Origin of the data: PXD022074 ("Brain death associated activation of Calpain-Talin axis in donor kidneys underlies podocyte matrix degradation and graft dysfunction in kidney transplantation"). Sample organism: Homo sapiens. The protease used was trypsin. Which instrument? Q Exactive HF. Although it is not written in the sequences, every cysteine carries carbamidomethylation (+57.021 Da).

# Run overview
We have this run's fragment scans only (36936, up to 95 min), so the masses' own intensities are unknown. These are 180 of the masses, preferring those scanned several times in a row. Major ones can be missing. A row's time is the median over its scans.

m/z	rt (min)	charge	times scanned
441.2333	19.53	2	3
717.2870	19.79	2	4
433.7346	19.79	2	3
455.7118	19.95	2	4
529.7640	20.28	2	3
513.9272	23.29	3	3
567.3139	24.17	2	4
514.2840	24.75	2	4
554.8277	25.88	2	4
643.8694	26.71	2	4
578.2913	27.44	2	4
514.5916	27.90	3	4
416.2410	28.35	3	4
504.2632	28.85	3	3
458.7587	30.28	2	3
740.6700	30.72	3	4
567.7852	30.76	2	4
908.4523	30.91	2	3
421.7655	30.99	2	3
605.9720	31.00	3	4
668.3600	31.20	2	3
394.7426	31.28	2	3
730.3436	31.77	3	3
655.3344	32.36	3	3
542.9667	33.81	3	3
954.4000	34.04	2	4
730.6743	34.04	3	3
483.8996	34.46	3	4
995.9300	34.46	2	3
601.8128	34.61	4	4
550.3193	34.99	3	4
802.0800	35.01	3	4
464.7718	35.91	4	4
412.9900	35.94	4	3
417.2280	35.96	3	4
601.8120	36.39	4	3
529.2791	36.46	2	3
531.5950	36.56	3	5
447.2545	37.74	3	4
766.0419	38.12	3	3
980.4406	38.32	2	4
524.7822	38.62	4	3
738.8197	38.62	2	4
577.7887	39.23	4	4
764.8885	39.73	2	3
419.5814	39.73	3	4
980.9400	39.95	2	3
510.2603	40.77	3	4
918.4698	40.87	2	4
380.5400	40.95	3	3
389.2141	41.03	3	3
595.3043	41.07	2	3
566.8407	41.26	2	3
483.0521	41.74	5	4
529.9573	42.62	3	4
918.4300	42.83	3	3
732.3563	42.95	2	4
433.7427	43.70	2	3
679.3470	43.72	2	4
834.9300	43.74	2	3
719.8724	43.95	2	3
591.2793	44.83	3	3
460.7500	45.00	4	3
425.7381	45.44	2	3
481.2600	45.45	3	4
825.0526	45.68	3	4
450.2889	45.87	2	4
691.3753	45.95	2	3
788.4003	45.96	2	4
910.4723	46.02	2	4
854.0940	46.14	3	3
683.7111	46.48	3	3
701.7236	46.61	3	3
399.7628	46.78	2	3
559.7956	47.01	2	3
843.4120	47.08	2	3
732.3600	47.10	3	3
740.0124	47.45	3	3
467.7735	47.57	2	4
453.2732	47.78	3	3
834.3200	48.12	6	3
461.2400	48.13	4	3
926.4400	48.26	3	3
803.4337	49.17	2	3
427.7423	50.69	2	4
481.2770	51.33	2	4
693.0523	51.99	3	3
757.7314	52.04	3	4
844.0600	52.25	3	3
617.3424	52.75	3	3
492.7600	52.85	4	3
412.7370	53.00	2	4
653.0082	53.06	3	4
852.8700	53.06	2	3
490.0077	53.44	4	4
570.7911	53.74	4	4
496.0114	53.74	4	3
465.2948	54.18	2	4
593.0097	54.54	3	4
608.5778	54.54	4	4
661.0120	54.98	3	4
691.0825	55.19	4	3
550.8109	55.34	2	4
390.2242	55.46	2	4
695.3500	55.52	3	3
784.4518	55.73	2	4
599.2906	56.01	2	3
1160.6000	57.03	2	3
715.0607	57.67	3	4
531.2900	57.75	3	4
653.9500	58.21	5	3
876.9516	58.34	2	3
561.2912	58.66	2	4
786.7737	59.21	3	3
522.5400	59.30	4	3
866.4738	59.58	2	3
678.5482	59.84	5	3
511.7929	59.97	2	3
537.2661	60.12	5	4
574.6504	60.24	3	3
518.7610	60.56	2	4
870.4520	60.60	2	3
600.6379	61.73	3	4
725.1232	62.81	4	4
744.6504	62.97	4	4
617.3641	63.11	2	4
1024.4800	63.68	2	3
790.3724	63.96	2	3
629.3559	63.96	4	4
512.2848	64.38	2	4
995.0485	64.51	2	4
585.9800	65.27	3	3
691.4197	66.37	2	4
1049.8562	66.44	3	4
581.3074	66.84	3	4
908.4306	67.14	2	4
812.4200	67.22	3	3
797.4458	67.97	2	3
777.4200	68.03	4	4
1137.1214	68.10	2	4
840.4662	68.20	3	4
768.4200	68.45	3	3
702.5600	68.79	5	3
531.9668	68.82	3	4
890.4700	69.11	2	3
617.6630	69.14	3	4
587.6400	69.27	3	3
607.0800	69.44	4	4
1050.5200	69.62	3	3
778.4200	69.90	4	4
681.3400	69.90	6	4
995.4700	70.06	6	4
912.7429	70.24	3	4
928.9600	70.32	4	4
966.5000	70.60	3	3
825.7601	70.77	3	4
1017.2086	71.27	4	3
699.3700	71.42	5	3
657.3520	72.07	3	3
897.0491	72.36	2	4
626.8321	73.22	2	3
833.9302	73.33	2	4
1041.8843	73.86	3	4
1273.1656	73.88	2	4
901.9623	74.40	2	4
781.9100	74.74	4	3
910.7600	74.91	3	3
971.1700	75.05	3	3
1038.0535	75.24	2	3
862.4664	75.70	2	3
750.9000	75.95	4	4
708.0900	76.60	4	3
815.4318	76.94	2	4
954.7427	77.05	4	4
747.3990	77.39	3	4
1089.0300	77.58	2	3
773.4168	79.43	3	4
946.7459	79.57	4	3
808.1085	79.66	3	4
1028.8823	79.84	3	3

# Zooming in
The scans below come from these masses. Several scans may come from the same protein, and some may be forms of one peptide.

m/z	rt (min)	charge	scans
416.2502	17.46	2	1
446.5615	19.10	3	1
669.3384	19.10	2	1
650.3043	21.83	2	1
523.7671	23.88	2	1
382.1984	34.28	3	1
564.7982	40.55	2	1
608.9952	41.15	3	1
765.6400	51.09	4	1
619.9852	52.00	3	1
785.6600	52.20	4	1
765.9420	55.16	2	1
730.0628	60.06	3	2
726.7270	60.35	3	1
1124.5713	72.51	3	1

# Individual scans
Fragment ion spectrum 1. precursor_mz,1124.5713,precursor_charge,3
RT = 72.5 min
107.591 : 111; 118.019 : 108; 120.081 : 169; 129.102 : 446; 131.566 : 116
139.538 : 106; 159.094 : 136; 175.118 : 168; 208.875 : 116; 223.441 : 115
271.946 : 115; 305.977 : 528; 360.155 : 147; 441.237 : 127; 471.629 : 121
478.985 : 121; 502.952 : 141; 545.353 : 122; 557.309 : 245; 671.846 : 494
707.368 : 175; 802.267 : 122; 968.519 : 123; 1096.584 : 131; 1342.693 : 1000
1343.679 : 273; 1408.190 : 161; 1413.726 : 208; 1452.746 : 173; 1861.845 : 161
Peptide matches:
* KLEWPLTEVAEGVFETEAPGGYKFYLQNR, 0.90
Source protein: Glyoxalase domain-containing protein 4 (GLOD4, Q9HC38)
Annotated peaks: 120.081 = Imm-F, 159.094 = Imm-W, 175.118 = y1, 557.309 = b4, 671.846 = y11++, 707.368 = y12++, 968.519 = y7, 1096.584 = b9, 1342.693 = y11, 1408.190 = y25++, 1413.726 = y12, 1452.746 = b13

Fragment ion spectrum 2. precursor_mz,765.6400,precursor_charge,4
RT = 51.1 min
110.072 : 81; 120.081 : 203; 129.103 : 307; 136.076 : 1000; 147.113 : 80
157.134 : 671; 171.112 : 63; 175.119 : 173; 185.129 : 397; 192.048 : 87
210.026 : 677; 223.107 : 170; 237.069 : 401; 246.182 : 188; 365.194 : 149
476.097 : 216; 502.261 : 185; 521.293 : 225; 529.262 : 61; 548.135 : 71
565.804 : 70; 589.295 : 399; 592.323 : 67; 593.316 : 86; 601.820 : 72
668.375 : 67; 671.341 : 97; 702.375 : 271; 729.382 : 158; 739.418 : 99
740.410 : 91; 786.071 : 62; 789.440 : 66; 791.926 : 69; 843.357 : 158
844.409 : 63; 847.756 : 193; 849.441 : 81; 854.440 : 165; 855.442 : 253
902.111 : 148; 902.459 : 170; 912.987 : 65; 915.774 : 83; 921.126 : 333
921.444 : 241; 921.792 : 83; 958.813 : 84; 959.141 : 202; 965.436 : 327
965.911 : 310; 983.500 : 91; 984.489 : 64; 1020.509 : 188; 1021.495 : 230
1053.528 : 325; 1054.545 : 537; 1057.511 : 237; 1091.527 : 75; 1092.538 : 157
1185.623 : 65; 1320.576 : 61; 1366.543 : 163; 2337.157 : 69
Peptide matches:
* ALLGYADN[Deamidated]QCKLELQGVKGGVDHAAAFGR, 0.40
* ALLGYADNQCKLELQGVKGGVDHAAAFGR via the M+1 peak, 0.30
* ALLGYADNQ[Deamidated]CKLELQGVKGGVDHAAAFGR, 0.15
Source protein: Glyoxalase domain-containing protein 4 (GLOD4, Q9HC38)
Annotated peaks (top candidate): 110.072 = Imm-H, 120.081 = Imm-F, 136.076 = Imm-Y, 157.134 = a2, 175.119 = y1, 185.129 = b2, 365.194 = y7++, 521.293 = y5, 529.262 = y11++, 592.323 = y6, 593.316 = y12++, 729.382 = y7, 786.071 = y22+++, 791.926 = y16++, 844.409 = y8, 902.459 = y25+++, 912.987 = y18++, 921.444 = y26+++, 959.141 = y27+++, 1057.511 = y11, 1185.623 = y12

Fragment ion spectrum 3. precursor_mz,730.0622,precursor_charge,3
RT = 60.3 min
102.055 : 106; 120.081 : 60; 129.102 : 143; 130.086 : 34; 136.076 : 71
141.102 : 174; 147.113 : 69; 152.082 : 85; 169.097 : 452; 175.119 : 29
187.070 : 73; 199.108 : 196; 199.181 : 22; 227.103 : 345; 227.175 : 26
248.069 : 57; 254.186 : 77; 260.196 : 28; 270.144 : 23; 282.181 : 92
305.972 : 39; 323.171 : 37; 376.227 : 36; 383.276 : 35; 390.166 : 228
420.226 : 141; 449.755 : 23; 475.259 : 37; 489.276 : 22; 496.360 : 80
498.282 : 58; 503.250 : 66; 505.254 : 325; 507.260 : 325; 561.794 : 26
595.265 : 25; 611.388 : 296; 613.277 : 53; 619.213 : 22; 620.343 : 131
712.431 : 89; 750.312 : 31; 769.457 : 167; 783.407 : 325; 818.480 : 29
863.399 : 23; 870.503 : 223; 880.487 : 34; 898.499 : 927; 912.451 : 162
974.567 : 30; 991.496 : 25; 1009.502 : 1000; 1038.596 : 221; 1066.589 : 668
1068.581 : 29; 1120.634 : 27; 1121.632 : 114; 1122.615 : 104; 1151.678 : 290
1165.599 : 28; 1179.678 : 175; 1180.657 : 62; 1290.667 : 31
Peptide matches:
* RILIDTGEPAIPEYISCLK, 0.99
Source protein: Endoribonuclease LACTB2 (LACTB2, Q53H82)
Annotated peaks: 102.055 = Imm-E, 129.102 = y1-H2O, 130.086 = y1-NH3, 136.076 = Imm-Y, 141.102 = internal PA-CO, 147.113 = y1, 169.097 = internal PA, 187.070 = internal GE, 199.108 = internal EP-CO, 199.181 = internal IL-CO, 227.103 = internal EP, 227.175 = internal IL, 248.069 = internal SC, 260.196 = y2, 282.181 = internal PAI, 376.227 = b7-H2O++, 383.276 = b3, 390.166 = internal PEY, 420.226 = y3, 449.755 = b8++, 489.276 = b9-H2O++, 496.360 = b4, 498.282 = b9++, 503.250 = internal IPEY, 505.254 = y8++, 507.260 = y4, 561.794 = y9++, 611.388 = b5, 620.343 = y5, 712.431 = b6, 750.312 = internal PEYISC, 769.457 = b7, 783.407 = y6, 870.503 = a8, 880.487 = b8-H2O, 898.499 = b8, 912.451 = y7, 991.496 = y8-H2O, 1009.502 = y8, 1038.596 = a10, 1066.589 = b10, 1151.678 = a11, 1179.678 = b11, 1290.667 = y11

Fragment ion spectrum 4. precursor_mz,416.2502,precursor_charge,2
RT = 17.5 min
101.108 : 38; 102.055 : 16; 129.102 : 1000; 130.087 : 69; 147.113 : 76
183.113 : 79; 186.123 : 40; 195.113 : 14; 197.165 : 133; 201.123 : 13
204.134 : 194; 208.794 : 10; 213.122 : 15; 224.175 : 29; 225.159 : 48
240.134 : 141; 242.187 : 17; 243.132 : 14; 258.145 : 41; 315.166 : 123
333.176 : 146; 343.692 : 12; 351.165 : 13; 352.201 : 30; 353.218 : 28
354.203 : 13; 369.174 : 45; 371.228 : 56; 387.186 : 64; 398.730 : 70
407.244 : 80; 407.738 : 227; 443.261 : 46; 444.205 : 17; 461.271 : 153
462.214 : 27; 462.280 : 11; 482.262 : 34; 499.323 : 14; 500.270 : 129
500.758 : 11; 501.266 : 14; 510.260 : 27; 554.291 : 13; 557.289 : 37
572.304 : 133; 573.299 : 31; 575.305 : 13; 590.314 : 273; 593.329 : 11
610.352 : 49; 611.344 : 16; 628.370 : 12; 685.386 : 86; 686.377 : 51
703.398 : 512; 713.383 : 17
Peptide matches:
* KLEKEGK, 0.99
Source protein: Endoribonuclease LACTB2 (LACTB2, Q53H82)
Annotated peaks: 101.108 = a1, 102.055 = Imm-E, 129.102 = y1-H2O, 130.087 = y1-NH3, 147.113 = y1, 186.123 = y2-H2O, 204.134 = y2, 224.175 = b2-H2O, 225.159 = b2-NH3, 240.134 = internal EK-H2O, 242.187 = b2, 243.132 = internal LE, 258.145 = internal EK, 315.166 = y3-H2O, 333.176 = y3, 343.692 = y6-NH3++, 352.201 = y6++, 353.218 = b3-H2O, 354.203 = b3-NH3, 369.174 = internal EKE-H2O, 371.228 = b3, 387.186 = internal EKE, 407.244 = precursor-H2O++, 407.738 = precursor-NH3++, 443.261 = y4-H2O, 444.205 = internal EKEG, 461.271 = y4, 499.323 = b4, 500.270 = internal LEKE, 572.304 = y5-H2O, 590.314 = y5, 610.352 = b5-H2O, 611.344 = b5-NH3, 628.370 = b5, 685.386 = b6, 686.377 = y6-NH3, 703.398 = y6

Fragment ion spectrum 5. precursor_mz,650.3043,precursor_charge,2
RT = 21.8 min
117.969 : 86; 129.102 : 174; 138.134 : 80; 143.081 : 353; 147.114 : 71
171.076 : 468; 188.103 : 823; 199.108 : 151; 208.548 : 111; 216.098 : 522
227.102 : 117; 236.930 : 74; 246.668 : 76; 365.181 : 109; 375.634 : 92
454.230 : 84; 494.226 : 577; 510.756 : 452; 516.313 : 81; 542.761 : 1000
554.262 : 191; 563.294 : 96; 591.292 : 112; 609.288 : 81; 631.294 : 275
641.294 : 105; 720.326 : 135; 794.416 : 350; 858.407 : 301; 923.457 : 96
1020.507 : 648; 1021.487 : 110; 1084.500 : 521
Peptide matches:
* NTPENLHEM[Oxidation]AK, 0.99
Source protein: Endoribonuclease LACTB2 (LACTB2, Q53H82)
Annotated peaks: 129.102 = y1-H2O, 147.114 = y1, 188.103 = a2, 199.108 = internal TP, 216.098 = b2, 227.102 = internal PE, 365.181 = y3, 454.230 = internal PENL, 494.226 = y4, 510.756 = y9-CH4SO++, 542.761 = y9++, 631.294 = y5, 641.294 = precursor-H2O++, 720.326 = internal PENLHE, 794.416 = y7-CH4SO, 858.407 = y7, 923.457 = y8-CH4SO, 1020.507 = y9-CH4SO, 1084.500 = y9

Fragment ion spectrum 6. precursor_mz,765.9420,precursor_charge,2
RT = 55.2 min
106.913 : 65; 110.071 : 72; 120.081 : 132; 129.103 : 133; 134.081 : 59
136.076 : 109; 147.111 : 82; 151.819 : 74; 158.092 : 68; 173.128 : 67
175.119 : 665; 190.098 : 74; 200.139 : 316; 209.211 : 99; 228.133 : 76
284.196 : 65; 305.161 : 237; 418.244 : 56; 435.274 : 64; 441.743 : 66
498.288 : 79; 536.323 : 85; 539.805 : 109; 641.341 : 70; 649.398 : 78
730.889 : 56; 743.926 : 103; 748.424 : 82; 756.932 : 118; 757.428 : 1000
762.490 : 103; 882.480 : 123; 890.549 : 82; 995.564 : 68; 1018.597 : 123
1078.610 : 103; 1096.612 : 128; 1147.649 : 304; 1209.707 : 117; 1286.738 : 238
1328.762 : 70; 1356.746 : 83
Peptide matches:
* NIREQQILTLFR, 0.99
Source protein: Endoribonuclease LACTB2 (LACTB2, Q53H82)
Annotated peaks: 120.081 = Imm-F, 158.092 = y1-NH3, 175.119 = y1, 200.139 = a2, 228.133 = b2, 305.161 = y2-NH3, 418.244 = y3-NH3, 435.274 = y3, 441.743 = b7++, 498.288 = b8++, 536.323 = y4, 539.805 = b9-H2O++, 641.341 = b5, 649.398 = y5, 756.932 = precursor-H2O++, 757.428 = precursor-NH3++, 762.490 = y6, 882.480 = b7, 890.549 = y7, 995.564 = b8, 1018.597 = y8, 1078.610 = b9-H2O, 1096.612 = b9, 1147.649 = y9, 1209.707 = b10, 1286.738 = y10-NH3, 1328.762 = a11, 1356.746 = b11

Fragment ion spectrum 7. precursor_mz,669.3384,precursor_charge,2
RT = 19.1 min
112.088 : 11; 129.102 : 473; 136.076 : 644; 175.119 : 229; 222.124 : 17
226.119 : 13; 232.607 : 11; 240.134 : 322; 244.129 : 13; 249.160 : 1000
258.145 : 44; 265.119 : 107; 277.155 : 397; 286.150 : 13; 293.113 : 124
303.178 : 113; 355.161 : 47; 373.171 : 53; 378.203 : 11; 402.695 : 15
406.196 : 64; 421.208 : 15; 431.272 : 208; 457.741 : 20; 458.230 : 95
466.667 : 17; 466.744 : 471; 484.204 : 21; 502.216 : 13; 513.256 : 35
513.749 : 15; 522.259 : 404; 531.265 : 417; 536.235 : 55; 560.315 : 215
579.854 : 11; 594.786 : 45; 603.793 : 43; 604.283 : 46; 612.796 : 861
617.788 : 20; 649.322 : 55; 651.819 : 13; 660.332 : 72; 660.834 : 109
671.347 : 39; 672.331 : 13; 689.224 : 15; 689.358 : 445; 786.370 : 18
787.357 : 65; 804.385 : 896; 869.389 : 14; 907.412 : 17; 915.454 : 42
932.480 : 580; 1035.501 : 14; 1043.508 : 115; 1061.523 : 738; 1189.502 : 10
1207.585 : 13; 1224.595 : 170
Peptide matches:
* IYEKDEEKQR, 0.99
Source protein: Glyoxalase domain-containing protein 4 (GLOD4, Q9HC38)
Annotated peaks: 112.088 = Imm-R-NH3, 136.076 = Imm-Y, 175.119 = y1, 240.134 = internal EK-H2O, 244.129 = internal KD, 249.160 = a2, 258.145 = internal EK, 265.119 = internal YE-CO, 277.155 = b2, 286.150 = y2-NH3, 293.113 = internal YE, 303.178 = y2, 355.161 = internal EKD-H2O, 373.171 = internal EKD, 378.203 = a3, 402.695 = y6++, 406.196 = b3, 421.208 = internal YEK, 431.272 = y3, 457.741 = y7-H2O++, 458.230 = y7-NH3++, 466.744 = y7++, 502.216 = internal EKDE, 522.259 = y8-H2O++, 531.265 = y8++, 536.235 = internal YEKD, 560.315 = y4, 603.793 = y9-H2O++, 604.283 = y9-NH3++, 612.796 = y9++, 649.322 = b5, 660.332 = precursor-H2O++, 660.834 = precursor-H2O++ iso1, 671.347 = y5-H2O, 672.331 = y5-NH3, 689.358 = y5, 786.370 = y6-H2O, 787.357 = y6-NH3, 804.385 = y6, 907.412 = b7, 915.454 = y7-NH3, 932.480 = y7, 1035.501 = b8, 1043.508 = y8-H2O, 1061.523 = y8, 1224.595 = y9

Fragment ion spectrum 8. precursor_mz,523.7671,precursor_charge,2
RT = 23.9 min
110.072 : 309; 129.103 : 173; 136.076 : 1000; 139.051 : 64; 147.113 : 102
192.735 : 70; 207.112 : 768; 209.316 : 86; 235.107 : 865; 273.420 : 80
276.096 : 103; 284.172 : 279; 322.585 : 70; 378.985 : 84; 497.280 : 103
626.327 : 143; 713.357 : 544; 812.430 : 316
Peptide matches:
* YAVSEAAAHK, 0.99
Source protein: Ficolin-3 (FCN3, O75636)
Annotated peaks: 110.072 = Imm-H, 129.103 = y1-H2O, 136.076 = Imm-Y, 147.113 = y1, 207.112 = a2, 235.107 = b2, 284.172 = y2, 497.280 = y5, 626.327 = y6, 713.357 = y7, 812.430 = y8

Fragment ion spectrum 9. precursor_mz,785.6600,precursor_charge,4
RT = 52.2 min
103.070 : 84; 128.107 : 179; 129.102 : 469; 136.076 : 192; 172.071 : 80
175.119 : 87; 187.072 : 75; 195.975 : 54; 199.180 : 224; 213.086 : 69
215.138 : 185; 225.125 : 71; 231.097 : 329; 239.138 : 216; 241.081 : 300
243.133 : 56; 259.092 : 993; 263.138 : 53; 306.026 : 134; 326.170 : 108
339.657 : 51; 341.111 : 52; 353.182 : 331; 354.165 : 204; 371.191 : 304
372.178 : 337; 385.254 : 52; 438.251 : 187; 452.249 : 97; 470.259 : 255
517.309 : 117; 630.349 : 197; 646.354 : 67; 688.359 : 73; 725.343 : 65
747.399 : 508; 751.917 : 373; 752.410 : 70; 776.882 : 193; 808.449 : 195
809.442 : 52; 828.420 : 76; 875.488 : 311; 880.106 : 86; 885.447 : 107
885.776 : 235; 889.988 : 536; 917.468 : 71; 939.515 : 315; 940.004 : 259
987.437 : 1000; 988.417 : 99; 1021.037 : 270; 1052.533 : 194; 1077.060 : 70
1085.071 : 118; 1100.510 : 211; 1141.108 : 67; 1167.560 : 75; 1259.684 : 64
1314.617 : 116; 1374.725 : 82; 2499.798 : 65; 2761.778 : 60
Peptide matches:
* EEIIGNGEQQYVYLKDGDVIKTEGATLR via the M+1 peak, 0.70
* EEIIGN[Deamidated]GEQQYVYLKDGDVIKTEGATLR, 0.30
Either deamidation, or the instrument picked a heavier isotope.
Source protein: Endoribonuclease LACTB2 (LACTB2, Q53H82)
Annotated peaks (top candidate): 136.076 = Imm-Y, 172.071 = internal GN, 175.119 = y1, 187.072 = internal GE, 215.138 = internal TL, 225.125 = internal EI-H2O, 231.097 = a2, 241.081 = b2-H2O, 243.133 = internal EI, 259.092 = b2, 263.138 = internal YV, 354.165 = b3-H2O, 372.178 = b3, 438.251 = y8++, 517.309 = y5, 630.349 = y12++, 646.354 = y6, 747.399 = y7, 751.917 = y14++, 808.449 = y15++, 828.420 = y22+++, 875.488 = y8, 885.447 = y24+++, 885.776 = y24+++ iso1, 889.988 = y16++, 917.468 = b25+++, 939.515 = y17++, 1021.037 = y18++, 1085.071 = y19++, 1259.684 = y12, 1374.725 = y13

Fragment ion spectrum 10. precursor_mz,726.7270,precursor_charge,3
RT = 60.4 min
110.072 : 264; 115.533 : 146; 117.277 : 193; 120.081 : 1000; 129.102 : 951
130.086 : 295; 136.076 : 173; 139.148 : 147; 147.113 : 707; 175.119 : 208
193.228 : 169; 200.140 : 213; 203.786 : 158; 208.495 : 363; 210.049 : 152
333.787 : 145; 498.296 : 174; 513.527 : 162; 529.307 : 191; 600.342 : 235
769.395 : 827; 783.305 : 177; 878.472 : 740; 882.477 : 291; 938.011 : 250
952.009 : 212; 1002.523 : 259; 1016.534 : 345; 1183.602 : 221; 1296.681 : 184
Relative to scan 6, the neutral mass is about 647.29 Da heavier. Shared peaks include scan 6's b7. Shifted by that mass: scan 6's y4 to 1183.602 (y9 here), y5 to 1296.681 (y10 here).
Peptide matches:
* NIREQQILTLFRENFEK, 0.90
Source protein: Endoribonuclease LACTB2 (LACTB2, Q53H82)
Annotated peaks: 120.081 = Imm-F, 129.102 = y1-H2O, 130.086 = y1-NH3, 147.113 = y1, 200.140 = a2, 769.395 = b6, 878.472 = b14++, 882.477 = b7, 952.009 = b15++, 1016.534 = b16++, 1183.602 = y9, 1296.681 = y10

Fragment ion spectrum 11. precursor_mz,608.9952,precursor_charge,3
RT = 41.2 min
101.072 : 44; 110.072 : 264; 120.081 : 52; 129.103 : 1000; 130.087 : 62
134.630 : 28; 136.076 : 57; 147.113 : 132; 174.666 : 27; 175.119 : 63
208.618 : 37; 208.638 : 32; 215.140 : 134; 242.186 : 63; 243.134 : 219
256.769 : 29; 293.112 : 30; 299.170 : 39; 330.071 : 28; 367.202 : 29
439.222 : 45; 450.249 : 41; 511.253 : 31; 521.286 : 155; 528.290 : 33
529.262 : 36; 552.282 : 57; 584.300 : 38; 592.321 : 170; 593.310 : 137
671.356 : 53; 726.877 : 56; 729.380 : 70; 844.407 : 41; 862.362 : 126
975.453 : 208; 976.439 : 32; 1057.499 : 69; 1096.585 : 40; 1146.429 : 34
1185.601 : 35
Peptide matches:
* LELQGVKGGVDHAAAFGR, 0.99
Source protein: Glyoxalase domain-containing protein 4 (GLOD4, Q9HC38)
Annotated peaks: 101.072 = Imm-Q, 110.072 = Imm-H, 120.081 = Imm-F, 175.119 = y1, 215.140 = a2, 243.134 = b2, 299.170 = internal LQG, 450.249 = y4, 521.286 = y5, 528.290 = y16+++, 529.262 = y11++, 584.300 = y12-H2O++, 592.321 = y6, 593.310 = y12++, 671.356 = y14++, 726.877 = y15-NH3++, 729.380 = y7, 844.407 = y8, 1185.601 = y12

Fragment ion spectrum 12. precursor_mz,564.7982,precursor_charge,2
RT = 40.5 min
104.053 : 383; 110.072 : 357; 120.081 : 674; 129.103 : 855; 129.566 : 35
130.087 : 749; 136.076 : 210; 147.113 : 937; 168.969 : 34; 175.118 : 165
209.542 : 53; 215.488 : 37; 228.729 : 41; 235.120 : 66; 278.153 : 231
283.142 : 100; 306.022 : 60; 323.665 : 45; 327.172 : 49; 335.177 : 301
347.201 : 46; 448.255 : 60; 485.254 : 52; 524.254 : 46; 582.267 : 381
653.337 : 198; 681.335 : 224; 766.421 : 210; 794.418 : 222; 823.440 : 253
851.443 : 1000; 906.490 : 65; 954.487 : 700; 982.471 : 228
Peptide matches:
* FYRDVLGMK, 0.99
Source protein: Glyoxalase domain-containing protein 4 (GLOD4, Q9HC38)
Annotated peaks: 104.053 = Imm-M, 120.081 = Imm-F, 129.103 = y1-H2O, 130.087 = y1-NH3, 136.076 = Imm-Y, 147.113 = y1, 278.153 = y2, 283.142 = a2, 335.177 = y3, 448.255 = y4, 582.267 = b4, 653.337 = a5, 681.335 = b5, 766.421 = a6, 794.418 = b6, 851.443 = b7, 954.487 = a8, 982.471 = b8

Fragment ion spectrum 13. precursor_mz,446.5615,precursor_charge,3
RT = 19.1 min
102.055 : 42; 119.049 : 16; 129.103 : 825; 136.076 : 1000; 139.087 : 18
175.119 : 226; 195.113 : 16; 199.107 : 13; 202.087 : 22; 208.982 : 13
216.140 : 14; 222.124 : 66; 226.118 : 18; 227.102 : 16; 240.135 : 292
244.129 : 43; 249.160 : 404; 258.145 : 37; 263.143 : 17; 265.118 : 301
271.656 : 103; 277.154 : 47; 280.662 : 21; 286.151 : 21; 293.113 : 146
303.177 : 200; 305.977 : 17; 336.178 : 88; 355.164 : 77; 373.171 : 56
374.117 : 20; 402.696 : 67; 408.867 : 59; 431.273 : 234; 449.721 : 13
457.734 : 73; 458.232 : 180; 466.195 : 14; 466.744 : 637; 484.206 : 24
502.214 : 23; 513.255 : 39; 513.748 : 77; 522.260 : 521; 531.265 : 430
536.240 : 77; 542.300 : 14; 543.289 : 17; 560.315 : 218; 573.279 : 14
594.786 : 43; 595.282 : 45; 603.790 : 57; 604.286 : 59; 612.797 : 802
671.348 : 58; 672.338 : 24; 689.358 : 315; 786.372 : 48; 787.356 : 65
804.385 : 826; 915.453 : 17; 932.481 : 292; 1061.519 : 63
Same neutral mass as scan 7, at another charge and at about the same time. Shared peaks include scan 7's y5, y6, y6++, y7, y7++, y8, y8++ and y9++.
Peptide matches:
* IYEKDEEKQR, 0.99
Source protein: Glyoxalase domain-containing protein 4 (GLOD4, Q9HC38)
Annotated peaks: 102.055 = Imm-E, 136.076 = Imm-Y, 175.119 = y1, 216.140 = y3++, 240.135 = internal EK-H2O, 244.129 = internal KD, 249.160 = a2, 258.145 = internal EK, 265.118 = internal YE-CO, 271.656 = y4-H2O++, 277.154 = b2, 280.662 = y4++, 286.151 = y2-NH3, 293.113 = internal YE, 303.177 = y2, 336.178 = y5-H2O++, 355.164 = internal EKD-H2O, 373.171 = internal EKD, 374.117 = internal DEE, 402.696 = y6++, 408.867 = y9+++, 431.273 = y3, 457.734 = y7-H2O++, 458.232 = y7-NH3++, 466.744 = y7++, 502.214 = internal EKDE, 522.260 = y8-H2O++, 531.265 = y8++, 536.240 = internal YEKD, 542.300 = y4-H2O, 543.289 = y4-NH3, 560.315 = y4, 573.279 = b9-H2O++, 603.790 = y9-H2O++, 604.286 = y9-NH3++, 612.797 = y9++, 671.348 = y5-H2O, 672.338 = y5-NH3, 689.358 = y5, 786.372 = y6-H2O, 787.356 = y6-NH3, 804.385 = y6, 915.453 = y7-NH3, 932.481 = y7, 1061.519 = y8

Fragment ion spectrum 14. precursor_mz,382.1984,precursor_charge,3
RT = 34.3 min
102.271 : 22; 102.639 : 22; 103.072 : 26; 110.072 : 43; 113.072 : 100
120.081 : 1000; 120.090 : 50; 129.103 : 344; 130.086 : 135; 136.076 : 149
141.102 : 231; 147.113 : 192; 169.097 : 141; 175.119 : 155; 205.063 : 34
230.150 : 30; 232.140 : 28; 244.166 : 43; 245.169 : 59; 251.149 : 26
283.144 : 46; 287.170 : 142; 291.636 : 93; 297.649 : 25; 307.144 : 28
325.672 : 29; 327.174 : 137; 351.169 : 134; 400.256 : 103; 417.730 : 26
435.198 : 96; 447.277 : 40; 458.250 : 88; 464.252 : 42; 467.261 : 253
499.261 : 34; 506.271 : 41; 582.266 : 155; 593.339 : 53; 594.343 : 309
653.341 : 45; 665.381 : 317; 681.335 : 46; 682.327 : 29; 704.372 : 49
Compared with scan 12, this peptide measures about 15.99 Da heavier. The peaks in common include that scan's b4, b5 and y1. Shifted by that mass: scan 12's y3 to 351.169, y4 to 464.252.
Peptide matches:
* FYRDVLGM[Oxidation]K, 0.99
Source protein: Glyoxalase domain-containing protein 4 (GLOD4, Q9HC38)
Annotated peaks: 120.081 = Imm-F, 129.103 = y1-H2O, 130.086 = y1-NH3, 136.076 = Imm-Y, 147.113 = y1, 230.150 = y2-CH4SO, 283.144 = a2, 287.170 = y3-CH4SO, 291.636 = b4++, 351.169 = y3, 400.256 = y4-CH4SO, 417.730 = y7++, 435.198 = internal YRD, 464.252 = y4, 467.261 = y8-CH4SO++, 499.261 = y8++, 582.266 = b4, 653.341 = a5, 681.335 = b5

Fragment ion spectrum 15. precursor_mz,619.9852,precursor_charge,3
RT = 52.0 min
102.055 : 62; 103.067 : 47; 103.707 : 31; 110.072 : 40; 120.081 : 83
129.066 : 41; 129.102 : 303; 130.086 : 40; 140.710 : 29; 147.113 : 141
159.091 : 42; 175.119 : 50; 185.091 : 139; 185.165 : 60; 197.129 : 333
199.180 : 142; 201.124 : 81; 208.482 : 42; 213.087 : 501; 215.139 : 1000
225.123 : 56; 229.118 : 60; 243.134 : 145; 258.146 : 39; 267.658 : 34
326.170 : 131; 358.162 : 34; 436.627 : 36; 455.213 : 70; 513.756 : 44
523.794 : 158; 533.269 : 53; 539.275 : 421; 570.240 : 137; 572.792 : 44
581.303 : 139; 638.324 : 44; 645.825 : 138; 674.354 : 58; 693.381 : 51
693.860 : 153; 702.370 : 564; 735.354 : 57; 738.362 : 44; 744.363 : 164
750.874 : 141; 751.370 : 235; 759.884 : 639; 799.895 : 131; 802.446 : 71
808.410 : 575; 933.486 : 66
Peptide matches:
* ELPDLEDLMKRENQK, 0.99
Source protein: Glyoxalase domain-containing protein 4 (GLOD4, Q9HC38)
Annotated peaks: 102.055 = a1, 129.102 = y1-H2O, 130.086 = y1-NH3, 147.113 = y1, 185.091 = internal PD-CO, 201.124 = internal DL-CO, 213.087 = internal PD, 215.139 = a2, 225.123 = b2-H2O, 229.118 = internal DL, 243.134 = b2, 258.146 = y2-NH3, 326.170 = internal LPD, 358.162 = internal DLE, 455.213 = b4, 523.794 = y8++, 539.275 = y13+++, 570.240 = internal PDLED, 572.792 = y9-NH3++, 581.303 = y9++, 645.825 = y10++, 674.354 = y5, 693.860 = y11-NH3++, 702.370 = y11++, 750.874 = y12-H2O++, 751.370 = y12-NH3++, 759.884 = y12++, 799.895 = y13-NH3++, 802.446 = y6, 808.410 = y13++, 933.486 = y7

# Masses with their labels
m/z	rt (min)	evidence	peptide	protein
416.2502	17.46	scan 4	KLEKEGK	LACTB2
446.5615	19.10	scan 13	IYEKDEEKQR	GLOD4
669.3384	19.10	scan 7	IYEKDEEKQR	GLOD4
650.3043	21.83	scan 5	NTPENLHEM[Oxidation]AK	LACTB2
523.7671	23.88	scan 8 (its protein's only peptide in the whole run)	YAVSEAAAHK	FCN3 (rests on one peptide)
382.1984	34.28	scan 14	FYRDVLGM[Oxidation]K	GLOD4
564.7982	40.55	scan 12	FYRDVLGMK	GLOD4
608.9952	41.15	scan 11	LELQGVKGGVDHAAAFGR	GLOD4
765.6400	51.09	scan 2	ALLGYADN[Deamidated]QCKLELQGVKGGVDHAAAFGR (modification uncertain)	GLOD4
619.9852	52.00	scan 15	ELPDLEDLMKRENQK	GLOD4
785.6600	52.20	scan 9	EEIIGNGEQQYVYLKDGDVIKTEGATLR via the M+1 peak (uncertain)	LACTB2
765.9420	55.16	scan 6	NIREQQILTLFR	LACTB2
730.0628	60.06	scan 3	RILIDTGEPAIPEYISCLK	LACTB2
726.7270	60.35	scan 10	NIREQQILTLFRENFEK	LACTB2
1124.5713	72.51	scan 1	KLEWPLTEVAEGVFETEAPGGYKFYLQNR	GLOD4

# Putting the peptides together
- Scans 1, 2, 7, 11, 12, 13, 14 and 15: 6 peptides of Glyoxalase domain-containing protein 4 (GLOD4, Q9HC38). These scans cover residues 22-30, 117-145, 178-216 and 225-239 of its 313 residues.
- Scans 3, 4, 5, 6, 9 and 10: 6 peptides of Endoribonuclease LACTB2 (LACTB2, Q53H82). These scans cover residues 42-60, 111-138, 218-234, 248-258 and 267-273 of its 288 residues.